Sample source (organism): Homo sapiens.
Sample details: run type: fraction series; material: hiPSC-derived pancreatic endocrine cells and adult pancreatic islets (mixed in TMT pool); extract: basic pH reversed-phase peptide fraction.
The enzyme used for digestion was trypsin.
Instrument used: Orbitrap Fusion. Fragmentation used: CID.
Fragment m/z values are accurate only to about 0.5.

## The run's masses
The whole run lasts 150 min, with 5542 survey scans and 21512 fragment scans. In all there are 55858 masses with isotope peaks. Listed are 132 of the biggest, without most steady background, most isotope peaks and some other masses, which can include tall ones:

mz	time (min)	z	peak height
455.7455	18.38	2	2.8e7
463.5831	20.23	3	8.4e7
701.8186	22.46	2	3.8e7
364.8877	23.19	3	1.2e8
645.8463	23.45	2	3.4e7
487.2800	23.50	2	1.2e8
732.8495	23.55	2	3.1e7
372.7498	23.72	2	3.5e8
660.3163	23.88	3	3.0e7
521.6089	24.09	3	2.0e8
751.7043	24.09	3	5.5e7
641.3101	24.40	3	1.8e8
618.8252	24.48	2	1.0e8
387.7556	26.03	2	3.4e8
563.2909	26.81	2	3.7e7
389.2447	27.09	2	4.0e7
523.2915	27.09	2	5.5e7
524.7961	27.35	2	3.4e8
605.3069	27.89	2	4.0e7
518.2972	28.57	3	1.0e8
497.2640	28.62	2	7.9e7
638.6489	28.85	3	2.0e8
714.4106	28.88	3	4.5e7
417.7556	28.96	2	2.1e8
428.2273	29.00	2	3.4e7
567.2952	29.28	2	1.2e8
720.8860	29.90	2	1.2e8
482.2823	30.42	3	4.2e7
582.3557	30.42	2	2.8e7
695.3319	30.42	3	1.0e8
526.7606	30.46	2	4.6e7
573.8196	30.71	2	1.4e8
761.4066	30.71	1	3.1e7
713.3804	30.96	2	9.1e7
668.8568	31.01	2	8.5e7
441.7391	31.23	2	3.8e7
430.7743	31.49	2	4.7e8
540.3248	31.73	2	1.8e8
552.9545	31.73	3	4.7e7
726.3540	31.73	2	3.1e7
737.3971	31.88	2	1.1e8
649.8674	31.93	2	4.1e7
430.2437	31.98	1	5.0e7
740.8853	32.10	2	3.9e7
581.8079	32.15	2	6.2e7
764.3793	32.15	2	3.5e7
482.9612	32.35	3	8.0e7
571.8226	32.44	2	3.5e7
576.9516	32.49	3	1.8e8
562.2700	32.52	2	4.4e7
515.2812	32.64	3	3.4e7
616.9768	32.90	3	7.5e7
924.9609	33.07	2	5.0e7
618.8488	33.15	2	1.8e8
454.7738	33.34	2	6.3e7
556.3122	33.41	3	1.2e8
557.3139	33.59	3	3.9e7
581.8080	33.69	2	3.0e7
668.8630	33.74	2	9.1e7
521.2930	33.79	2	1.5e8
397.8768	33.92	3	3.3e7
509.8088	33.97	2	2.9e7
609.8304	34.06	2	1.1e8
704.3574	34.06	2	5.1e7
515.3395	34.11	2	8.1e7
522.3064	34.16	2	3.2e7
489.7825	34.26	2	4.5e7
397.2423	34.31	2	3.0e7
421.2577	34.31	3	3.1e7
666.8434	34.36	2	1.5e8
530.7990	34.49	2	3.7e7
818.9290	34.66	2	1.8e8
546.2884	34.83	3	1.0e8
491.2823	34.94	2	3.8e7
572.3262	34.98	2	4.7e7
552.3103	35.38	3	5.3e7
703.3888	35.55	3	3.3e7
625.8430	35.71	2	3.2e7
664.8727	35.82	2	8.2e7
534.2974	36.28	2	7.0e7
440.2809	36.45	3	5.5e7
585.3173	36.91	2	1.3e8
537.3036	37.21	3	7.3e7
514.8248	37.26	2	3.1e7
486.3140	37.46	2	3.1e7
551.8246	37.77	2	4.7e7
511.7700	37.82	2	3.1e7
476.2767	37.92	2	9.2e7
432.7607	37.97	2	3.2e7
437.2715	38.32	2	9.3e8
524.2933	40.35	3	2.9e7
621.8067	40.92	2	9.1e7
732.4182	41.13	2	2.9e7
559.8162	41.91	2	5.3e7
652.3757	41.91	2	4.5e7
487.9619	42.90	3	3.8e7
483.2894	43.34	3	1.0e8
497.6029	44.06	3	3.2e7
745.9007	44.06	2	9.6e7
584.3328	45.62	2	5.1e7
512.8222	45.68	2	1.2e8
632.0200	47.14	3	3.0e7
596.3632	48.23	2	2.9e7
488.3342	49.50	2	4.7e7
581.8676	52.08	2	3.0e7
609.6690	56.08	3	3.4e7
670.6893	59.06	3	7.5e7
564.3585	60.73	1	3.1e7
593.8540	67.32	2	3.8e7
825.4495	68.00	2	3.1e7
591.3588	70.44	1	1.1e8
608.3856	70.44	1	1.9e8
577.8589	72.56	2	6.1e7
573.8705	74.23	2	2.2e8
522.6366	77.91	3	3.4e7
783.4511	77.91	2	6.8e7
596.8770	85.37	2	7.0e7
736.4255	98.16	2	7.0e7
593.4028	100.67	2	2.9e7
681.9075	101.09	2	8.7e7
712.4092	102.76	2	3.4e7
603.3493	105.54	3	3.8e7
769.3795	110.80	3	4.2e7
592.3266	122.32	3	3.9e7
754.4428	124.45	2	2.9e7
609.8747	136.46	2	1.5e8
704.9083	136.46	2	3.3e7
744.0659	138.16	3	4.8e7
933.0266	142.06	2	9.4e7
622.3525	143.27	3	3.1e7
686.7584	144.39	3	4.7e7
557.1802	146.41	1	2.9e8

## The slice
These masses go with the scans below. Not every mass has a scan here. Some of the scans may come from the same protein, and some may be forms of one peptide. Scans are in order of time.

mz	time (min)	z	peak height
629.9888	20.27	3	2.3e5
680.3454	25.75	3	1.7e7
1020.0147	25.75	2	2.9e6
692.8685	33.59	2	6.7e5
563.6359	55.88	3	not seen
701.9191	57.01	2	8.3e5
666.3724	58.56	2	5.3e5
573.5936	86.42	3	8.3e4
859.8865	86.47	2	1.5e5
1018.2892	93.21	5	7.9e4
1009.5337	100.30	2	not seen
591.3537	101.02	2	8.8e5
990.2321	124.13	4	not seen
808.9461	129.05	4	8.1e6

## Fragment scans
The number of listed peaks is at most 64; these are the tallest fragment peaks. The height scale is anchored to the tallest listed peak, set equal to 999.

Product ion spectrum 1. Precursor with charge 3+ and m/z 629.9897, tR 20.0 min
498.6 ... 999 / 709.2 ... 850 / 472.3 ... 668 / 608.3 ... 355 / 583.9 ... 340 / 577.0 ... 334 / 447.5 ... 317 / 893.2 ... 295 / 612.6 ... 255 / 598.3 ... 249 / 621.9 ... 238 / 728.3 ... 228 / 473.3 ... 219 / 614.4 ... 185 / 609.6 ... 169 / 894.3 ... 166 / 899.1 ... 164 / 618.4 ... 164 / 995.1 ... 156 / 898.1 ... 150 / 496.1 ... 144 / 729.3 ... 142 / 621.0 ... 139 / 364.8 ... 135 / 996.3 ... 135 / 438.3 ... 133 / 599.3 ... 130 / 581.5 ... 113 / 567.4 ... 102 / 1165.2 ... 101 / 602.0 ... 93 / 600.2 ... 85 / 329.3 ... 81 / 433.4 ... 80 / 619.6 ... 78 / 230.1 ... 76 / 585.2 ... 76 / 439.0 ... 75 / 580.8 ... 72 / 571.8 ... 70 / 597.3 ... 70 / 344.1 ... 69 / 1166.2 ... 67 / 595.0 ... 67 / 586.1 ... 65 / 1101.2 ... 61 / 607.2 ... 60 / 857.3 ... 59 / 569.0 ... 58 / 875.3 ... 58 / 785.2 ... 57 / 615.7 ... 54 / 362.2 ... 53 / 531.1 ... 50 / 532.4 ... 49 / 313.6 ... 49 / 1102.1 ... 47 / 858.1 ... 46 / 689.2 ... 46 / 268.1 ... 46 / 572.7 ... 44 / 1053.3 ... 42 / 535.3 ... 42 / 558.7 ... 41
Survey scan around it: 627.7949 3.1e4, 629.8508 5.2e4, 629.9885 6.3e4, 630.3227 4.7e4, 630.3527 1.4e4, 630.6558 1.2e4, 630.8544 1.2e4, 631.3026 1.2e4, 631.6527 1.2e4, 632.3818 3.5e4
Annotated peaks: 728.3 = y8, 785.2 = y9, 898.1 = y10, 995.1 = y11, 498.6 = y11++, 1165.2 = y13, 709.2 = y16++, 344.1 = b1, 472.3 = b2, 569.0 = b3, 893.2 = b7, 580.8 = b10++, 857.3 = b17++, 875.3 = b7-H2O, 473.3 = b2 isotope, 894.3 = b7 isotope, 1166.2 = y13 isotope
Proposed peptides:
#1 [TMT6plex]-NQPGPP[Oxidation]GPP[Oxidation]GPP[Oxidation]GSAGAR, probability 0.35
#2 [TMT6plex]-NQPGPP[Oxidation]GPP[Oxidation]GP[Oxidation]PGSAGAR, probability 0.30
The peaks do not settle the modification site.

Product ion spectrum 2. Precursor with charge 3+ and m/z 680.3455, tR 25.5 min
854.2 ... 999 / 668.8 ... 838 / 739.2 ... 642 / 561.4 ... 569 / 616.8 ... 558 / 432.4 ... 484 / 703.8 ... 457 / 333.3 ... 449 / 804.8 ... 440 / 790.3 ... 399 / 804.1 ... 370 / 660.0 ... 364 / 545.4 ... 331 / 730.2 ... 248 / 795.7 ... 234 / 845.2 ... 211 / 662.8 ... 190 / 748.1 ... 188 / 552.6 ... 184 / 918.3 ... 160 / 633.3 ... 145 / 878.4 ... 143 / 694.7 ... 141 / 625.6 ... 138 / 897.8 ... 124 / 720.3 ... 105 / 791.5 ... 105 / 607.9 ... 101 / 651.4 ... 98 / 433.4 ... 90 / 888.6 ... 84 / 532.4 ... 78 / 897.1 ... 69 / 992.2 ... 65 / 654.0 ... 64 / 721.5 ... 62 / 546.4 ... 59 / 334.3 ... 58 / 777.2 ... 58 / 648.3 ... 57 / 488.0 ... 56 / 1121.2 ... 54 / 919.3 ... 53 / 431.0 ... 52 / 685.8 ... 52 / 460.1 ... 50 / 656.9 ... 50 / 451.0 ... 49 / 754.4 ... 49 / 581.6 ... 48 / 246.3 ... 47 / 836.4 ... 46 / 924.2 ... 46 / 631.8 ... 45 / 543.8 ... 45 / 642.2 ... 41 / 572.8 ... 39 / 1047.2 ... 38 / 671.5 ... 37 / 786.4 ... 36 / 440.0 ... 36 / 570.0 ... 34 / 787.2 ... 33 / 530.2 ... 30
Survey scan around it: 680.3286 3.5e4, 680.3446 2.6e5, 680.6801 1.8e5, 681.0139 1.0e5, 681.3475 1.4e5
Annotated peaks: 246.3 = y2, 333.3 = y3, 432.4 = y4, 545.4 = y5, 790.3 = y8, 460.1 = y9++, 581.6 = y11++, 754.4 = y15++, 532.4 = b3, 633.3 = b4, 720.3 = b5, 878.4 = b7, 561.4 = b9++, 625.6 = b10++, 668.8 = b11++, 748.1 = b13++, 804.8 = b14++, 854.2 = b15++, 897.8 = b16++, 651.4 = y13-H2O++, 552.6 = b9-H2O++, 739.2 = b13-H2O++, 795.7 = b14-H2O++, 845.2 = b15-H2O++, 888.6 = b16-H2O++, 660.0 = b11-H2O++ or y13++, 433.4 = y4 isotope, 546.4 = y5 isotope, 791.5 = y8 isotope
Proposed peptides:
#1 [TMT6plex]-SSQTSGTNEQSSAIVSAR, probability 0.99

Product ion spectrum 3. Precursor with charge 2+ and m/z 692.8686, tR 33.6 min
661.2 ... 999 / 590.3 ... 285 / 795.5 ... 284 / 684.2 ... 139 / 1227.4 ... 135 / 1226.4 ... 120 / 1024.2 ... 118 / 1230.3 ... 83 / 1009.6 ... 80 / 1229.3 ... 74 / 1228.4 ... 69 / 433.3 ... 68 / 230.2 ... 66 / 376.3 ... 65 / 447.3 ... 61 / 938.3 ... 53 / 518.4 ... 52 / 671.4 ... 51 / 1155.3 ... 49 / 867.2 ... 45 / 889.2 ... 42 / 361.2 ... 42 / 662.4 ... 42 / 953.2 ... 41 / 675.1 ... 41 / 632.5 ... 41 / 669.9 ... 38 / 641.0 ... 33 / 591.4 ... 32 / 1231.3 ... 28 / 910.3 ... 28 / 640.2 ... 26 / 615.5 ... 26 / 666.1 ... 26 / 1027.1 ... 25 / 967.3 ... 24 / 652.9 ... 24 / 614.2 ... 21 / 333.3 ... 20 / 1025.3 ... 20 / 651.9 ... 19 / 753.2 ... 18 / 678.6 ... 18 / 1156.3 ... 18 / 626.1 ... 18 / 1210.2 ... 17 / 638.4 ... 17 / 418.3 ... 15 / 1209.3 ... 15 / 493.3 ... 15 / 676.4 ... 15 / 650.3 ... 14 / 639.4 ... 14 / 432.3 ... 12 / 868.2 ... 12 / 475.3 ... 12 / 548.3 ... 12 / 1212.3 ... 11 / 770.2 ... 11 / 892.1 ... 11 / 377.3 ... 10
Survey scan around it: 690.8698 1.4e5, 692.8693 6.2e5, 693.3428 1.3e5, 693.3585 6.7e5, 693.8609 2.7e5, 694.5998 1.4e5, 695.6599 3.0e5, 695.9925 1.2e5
Annotated peaks: 376.3 = y1, 518.4 = y3, 632.5 = y4, 795.5 = y5, 361.2 = b1, 590.3 = b4, 938.3 = b7, 1009.6 = b8, 684.2 = parent-H2O++, 377.3 = y1 isotope, 591.4 = b4 isotope
Proposed peptides:
#1 [TMT6plex]-MGGDYNAAK[TMT6plex], probability 0.99

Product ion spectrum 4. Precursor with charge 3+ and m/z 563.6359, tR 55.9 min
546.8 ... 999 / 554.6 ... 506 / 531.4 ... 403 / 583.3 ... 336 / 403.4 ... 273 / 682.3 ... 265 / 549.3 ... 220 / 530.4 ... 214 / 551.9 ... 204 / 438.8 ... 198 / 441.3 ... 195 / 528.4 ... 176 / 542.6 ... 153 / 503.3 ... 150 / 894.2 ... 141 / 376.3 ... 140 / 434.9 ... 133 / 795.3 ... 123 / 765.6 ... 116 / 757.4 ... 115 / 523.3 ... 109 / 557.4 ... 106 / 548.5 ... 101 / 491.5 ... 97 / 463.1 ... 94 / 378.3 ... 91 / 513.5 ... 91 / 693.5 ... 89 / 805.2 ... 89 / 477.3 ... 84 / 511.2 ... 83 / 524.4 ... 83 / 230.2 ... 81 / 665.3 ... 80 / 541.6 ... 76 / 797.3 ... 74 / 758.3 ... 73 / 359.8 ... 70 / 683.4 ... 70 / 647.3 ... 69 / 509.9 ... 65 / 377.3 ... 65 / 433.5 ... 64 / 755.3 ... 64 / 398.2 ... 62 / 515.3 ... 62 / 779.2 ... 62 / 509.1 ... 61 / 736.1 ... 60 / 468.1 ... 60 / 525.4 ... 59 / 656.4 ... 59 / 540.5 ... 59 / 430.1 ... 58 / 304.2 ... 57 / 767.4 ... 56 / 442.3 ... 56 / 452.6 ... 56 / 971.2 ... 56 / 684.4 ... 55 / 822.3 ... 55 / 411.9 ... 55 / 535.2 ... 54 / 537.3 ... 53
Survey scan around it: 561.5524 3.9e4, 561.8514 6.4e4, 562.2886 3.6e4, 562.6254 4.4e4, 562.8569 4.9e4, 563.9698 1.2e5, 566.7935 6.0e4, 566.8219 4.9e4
Annotated peaks: 304.2 = y2, 441.3 = y3, 554.6 = y4, 682.3 = y5, 795.3 = y6, 398.2 = y6++, 477.3 = y8++, 665.3 = b4, 693.5 = b11++, 537.3 = y4-NH3, 647.3 = b4-H2O, 403.4 = b6-H2O++, 438.8 = b7-H2O++, 442.3 = y3 isotope, 683.4 = y5 isotope
Proposed peptides:
#1 [TMT6plex]-NFSSASALQIHER, probability 0.99

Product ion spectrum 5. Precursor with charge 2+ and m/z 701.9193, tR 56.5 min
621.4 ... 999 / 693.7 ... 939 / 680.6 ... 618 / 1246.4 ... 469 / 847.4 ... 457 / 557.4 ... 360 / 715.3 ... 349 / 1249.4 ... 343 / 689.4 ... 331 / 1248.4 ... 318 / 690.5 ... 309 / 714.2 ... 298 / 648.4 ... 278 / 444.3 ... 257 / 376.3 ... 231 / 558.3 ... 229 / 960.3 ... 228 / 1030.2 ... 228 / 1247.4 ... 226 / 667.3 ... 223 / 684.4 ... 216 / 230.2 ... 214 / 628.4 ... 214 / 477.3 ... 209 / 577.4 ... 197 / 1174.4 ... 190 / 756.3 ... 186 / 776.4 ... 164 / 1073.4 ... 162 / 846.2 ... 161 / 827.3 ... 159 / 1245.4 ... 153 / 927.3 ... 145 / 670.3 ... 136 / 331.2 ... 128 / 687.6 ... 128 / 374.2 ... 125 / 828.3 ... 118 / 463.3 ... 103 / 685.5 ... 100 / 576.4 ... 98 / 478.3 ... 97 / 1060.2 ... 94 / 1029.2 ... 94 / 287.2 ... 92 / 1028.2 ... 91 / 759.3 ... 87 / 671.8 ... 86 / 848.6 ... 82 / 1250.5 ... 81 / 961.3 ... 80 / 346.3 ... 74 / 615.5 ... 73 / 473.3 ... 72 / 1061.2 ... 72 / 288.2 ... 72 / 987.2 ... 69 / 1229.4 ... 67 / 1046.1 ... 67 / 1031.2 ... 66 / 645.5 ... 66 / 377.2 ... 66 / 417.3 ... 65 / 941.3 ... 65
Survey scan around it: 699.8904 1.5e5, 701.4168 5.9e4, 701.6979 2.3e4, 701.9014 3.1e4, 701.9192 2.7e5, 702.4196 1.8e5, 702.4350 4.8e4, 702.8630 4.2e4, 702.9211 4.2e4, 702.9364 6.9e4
Annotated peaks: 376.3 = y1, 477.3 = y2, 576.4 = y3, 689.4 = y4, 287.2 = b1, 374.2 = b2, 714.2 = b5, 827.3 = b6, 346.3 = a2, 693.7 = parent-NH3++, 377.2 = y1 isotope
Proposed peptides:
#1 [TMT6plex]-GSPQDLVTK[TMT6plex], probability 0.99

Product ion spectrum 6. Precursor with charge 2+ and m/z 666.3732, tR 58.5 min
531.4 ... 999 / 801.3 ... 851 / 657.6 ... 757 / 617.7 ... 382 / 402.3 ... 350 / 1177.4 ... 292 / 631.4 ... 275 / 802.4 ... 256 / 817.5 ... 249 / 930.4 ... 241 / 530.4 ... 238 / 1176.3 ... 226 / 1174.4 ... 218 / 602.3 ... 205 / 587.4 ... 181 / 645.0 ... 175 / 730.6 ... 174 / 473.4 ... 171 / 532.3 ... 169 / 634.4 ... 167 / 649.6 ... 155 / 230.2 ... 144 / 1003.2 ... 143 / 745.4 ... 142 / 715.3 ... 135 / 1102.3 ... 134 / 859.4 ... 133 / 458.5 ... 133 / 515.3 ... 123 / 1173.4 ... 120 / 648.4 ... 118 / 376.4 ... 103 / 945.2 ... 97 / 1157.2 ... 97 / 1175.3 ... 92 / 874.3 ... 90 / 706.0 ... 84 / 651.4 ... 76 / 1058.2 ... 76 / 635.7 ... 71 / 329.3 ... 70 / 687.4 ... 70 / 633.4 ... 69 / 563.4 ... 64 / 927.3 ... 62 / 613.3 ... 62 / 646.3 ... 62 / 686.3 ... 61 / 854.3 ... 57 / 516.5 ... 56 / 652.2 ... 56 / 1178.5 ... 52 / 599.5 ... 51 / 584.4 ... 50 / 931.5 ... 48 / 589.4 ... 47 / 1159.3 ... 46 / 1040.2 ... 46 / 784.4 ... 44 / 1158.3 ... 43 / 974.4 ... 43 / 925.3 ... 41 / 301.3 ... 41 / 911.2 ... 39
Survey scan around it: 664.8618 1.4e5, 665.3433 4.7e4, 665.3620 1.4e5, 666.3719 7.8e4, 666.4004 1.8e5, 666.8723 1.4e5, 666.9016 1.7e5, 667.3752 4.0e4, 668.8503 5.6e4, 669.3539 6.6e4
Annotated peaks: 531.4 = y5, 646.3 = y6, 745.4 = y7, 874.3 = y8, 1003.2 = y9, 329.3 = b1, 587.4 = b3, 686.3 = b4, 801.3 = b5, 927.3 = b7-H2O, 301.3 = a1, 657.6 = parent-H2O++, 532.3 = y5 isotope, 802.4 = b5 isotope
Proposed peptides:
#1 [TMT6plex]-VEEVDGSLVR, probability 0.99

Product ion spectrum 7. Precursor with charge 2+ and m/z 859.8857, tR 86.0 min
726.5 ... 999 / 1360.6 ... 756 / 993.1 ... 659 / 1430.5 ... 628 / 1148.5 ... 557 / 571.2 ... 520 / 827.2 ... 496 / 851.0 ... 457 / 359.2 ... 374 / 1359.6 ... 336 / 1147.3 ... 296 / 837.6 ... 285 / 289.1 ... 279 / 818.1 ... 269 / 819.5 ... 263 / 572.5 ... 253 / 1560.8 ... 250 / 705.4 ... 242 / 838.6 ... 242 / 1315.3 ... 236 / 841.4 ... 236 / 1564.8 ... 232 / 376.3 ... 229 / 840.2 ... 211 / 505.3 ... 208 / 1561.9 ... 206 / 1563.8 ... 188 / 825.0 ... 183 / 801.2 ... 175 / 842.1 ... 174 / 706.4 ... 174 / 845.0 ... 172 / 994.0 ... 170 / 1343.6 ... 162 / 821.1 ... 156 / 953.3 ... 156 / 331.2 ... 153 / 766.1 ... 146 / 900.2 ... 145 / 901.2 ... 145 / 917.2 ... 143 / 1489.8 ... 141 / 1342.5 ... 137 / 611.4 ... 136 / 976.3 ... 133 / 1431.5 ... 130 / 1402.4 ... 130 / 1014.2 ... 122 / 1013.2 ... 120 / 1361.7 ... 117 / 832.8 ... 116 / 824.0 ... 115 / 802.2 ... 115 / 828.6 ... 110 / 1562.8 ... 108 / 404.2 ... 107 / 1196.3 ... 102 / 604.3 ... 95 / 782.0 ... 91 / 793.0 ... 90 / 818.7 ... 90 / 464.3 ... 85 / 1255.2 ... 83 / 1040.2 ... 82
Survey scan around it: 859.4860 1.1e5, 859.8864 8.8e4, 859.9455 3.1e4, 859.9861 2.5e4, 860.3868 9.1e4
Annotated peaks: 404.2 = y3, 766.1 = y6, 993.1 = y8, 1255.2 = y10, 1402.4 = y11, 464.3 = b2, 611.4 = b3, 726.5 = b4, 840.2 = b5, 953.3 = b6, 1315.3 = b9, 1430.5 = b10, 976.3 = y8-NH3, 289.1 = y2 or a1, 851.0 = parent-H2O++, 994.0 = y8 isotope, 1431.5 = b10 isotope
Proposed peptides:
#1 [TMT6plex]-SFFDNISC[Carbamidomethyl]DDNR, probability 0.99

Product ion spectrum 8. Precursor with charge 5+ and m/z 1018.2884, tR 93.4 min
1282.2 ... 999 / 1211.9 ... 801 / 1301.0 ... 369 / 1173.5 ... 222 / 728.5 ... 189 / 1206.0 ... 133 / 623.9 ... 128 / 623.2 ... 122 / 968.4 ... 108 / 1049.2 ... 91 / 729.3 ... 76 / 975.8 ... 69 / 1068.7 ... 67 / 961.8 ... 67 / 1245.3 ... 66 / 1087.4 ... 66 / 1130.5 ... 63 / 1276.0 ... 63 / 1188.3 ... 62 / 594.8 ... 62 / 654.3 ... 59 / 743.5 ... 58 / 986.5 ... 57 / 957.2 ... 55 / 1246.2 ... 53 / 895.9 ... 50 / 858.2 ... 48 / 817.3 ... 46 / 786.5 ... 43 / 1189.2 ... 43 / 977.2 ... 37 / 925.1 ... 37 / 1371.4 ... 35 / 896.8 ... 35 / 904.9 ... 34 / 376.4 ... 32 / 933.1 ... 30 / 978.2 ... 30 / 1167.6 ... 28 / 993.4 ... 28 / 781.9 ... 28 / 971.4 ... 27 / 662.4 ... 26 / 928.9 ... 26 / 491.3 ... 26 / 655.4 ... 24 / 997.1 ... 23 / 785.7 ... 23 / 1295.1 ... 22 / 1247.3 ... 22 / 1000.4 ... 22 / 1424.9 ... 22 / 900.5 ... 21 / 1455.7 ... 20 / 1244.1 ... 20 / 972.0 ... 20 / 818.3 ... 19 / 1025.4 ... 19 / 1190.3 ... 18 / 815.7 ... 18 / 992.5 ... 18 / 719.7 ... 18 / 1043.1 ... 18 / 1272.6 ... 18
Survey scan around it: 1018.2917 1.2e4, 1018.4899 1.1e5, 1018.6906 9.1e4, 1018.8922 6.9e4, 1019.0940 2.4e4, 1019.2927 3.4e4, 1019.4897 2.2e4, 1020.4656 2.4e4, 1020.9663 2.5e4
Annotated peaks: 491.3 = y2, 654.3 = y3, 817.3 = y4, 594.8 = y7++, 623.2 = y8++, 968.4 = b21+++, 1049.2 = b24+++, 1173.5 = b27+++, 1301.0 = b31+++, 728.5 = b9++ or y10++, 655.4 = y3 isotope, 818.3 = y4 isotope
Proposed peptides:
#1 [TMT6plex]-QEK[TMT6plex]PVNGEDK[TMT6plex]GDSGVDTQNSEGNADEEDPLGPNC[Carbamidomethyl]YYDK[TMT6plex], probability 0.99

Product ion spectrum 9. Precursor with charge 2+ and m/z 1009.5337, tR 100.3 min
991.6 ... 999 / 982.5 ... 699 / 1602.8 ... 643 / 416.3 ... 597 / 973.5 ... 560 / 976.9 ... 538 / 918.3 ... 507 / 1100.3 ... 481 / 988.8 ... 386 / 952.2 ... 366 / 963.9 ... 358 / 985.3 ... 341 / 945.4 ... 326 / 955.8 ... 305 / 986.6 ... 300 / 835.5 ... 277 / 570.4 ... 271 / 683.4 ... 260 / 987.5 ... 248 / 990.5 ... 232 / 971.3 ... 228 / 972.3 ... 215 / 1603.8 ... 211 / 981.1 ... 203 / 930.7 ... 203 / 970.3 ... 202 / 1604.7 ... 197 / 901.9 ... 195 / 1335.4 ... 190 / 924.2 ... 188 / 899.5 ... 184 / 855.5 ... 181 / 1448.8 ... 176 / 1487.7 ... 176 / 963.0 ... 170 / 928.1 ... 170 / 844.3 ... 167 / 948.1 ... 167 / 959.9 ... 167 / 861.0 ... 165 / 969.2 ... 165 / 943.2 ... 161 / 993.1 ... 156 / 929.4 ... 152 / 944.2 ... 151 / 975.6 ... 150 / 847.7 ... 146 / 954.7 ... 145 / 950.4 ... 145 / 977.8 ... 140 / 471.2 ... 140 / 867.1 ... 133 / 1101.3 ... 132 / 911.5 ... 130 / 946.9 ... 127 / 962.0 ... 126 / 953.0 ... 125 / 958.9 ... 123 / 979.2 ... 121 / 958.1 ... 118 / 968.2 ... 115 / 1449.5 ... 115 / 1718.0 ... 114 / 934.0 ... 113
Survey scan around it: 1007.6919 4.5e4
Annotated peaks: 416.3 = y4, 918.3 = y9, 1448.8 = y15, 1718.0 = y18, 471.2 = b3, 570.4 = b4, 683.4 = b5, 1487.7 = b14, 1602.8 = b15, 911.5 = b8-NH3, 1603.8 = b15 isotope
Proposed peptides:
#1 [TMT6plex]-AIGVLTSGGDAQGMN[Deamidated]AAVR, probability 0.99

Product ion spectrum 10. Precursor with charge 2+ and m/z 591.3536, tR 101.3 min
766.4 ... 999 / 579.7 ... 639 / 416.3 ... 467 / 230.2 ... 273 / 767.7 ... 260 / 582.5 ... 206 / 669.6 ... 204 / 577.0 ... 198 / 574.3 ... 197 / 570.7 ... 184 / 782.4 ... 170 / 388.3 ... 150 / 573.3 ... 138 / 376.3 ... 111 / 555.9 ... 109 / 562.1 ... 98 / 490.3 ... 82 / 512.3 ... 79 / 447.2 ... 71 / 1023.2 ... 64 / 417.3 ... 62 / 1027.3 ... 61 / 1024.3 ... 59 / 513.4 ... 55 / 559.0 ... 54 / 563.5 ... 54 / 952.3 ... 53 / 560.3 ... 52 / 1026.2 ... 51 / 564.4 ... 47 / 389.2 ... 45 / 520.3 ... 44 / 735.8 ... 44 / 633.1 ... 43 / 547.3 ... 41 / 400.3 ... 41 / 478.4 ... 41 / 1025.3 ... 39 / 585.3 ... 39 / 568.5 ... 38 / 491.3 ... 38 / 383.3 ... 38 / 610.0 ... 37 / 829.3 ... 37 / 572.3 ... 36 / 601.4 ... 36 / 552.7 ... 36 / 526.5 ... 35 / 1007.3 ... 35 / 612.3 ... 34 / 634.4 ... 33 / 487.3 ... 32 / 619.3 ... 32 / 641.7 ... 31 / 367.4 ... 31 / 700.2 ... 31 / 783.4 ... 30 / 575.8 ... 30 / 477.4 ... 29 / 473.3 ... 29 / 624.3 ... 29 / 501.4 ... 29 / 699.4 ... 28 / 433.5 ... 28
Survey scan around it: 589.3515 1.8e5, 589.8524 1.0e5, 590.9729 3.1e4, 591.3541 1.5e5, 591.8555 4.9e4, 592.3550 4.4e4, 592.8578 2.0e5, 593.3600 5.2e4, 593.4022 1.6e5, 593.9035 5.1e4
Annotated peaks: 400.3 = y4, 766.4 = y8, 416.3 = b1, 570.7 = b3, 782.4 = b5, 383.3 = y4-NH3, 388.3 = a1, 669.6 = y7 or b4, 582.5 = parent-H2O++, 417.3 = b1 isotope, 783.4 = b5 isotope
Proposed peptides:
#1 [TMT6plex]-WPGVLPAGR, probability 0.98

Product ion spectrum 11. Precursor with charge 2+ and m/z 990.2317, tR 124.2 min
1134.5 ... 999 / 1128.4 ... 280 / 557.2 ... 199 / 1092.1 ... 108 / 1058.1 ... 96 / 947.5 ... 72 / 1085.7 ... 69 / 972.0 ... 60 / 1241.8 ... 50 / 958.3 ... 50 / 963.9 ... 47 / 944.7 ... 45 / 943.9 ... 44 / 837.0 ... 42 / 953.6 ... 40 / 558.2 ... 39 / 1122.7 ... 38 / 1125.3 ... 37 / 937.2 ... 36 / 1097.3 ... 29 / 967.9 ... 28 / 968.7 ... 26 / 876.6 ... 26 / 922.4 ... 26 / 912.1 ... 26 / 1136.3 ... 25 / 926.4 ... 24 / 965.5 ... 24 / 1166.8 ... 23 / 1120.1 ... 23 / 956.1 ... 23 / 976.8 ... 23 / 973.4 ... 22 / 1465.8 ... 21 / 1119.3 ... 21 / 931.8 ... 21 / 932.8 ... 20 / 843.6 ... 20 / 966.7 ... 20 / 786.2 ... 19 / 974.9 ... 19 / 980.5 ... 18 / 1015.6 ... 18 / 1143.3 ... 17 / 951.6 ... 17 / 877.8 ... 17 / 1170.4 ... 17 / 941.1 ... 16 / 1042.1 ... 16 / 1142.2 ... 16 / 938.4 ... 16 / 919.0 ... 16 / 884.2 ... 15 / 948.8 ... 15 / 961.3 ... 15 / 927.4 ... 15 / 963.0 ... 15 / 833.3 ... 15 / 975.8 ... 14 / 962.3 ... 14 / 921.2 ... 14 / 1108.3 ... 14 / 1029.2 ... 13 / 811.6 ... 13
Annotated peaks: none
Proposed peptides: no peptide assigned

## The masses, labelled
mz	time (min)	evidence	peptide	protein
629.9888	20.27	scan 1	[TMT6plex]-NQPGPP[Oxidation]GPP[Oxidation]GPP[Oxidation]GSAGAR (only a guess)	COL12A1, if the peptide is right
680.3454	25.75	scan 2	[TMT6plex]-SSQTSGTNEQSSAIVSAR	USO1
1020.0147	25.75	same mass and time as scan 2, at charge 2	[TMT6plex]-SSQTSGTNEQSSAIVSAR	USO1
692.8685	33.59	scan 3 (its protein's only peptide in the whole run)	[TMT6plex]-MGGDYNAAK[TMT6plex]	ENTPD4 (rests on one peptide)
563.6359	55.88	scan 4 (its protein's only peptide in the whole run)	[TMT6plex]-NFSSASALQIHER	SALL4 (rests on one peptide)
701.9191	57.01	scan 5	[TMT6plex]-GSPQDLVTK[TMT6plex]	COL12A1
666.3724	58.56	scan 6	[TMT6plex]-VEEVDGSLVR	SETDB1
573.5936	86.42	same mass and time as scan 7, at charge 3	[TMT6plex]-SFFDNISC[Carbamidomethyl]DDNR	LSM14A
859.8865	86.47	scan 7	[TMT6plex]-SFFDNISC[Carbamidomethyl]DDNR	LSM14A
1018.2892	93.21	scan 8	[TMT6plex]-QEK[TMT6plex]PVNGEDK[TMT6plex]GDSGVDTQNSEGNADEEDPLGPNC[Carbamidomethyl]YYDK[TMT6plex]	LSM14A
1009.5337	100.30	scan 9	[TMT6plex]-AIGVLTSGGDAQGMN[Deamidated]AAVR	PFKP (or a close relative)
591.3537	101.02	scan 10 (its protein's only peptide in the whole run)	[TMT6plex]-WPGVLPAGR	ARSL (or a close relative) (rests on one peptide)
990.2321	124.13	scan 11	unassigned	-
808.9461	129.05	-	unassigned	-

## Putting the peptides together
- Scans 7 and 8: 2 peptides of Protein LSM14 homolog A (LSM14A, Q8ND56). These scans cover residues 328-365 and 368-379 of its 463 residues.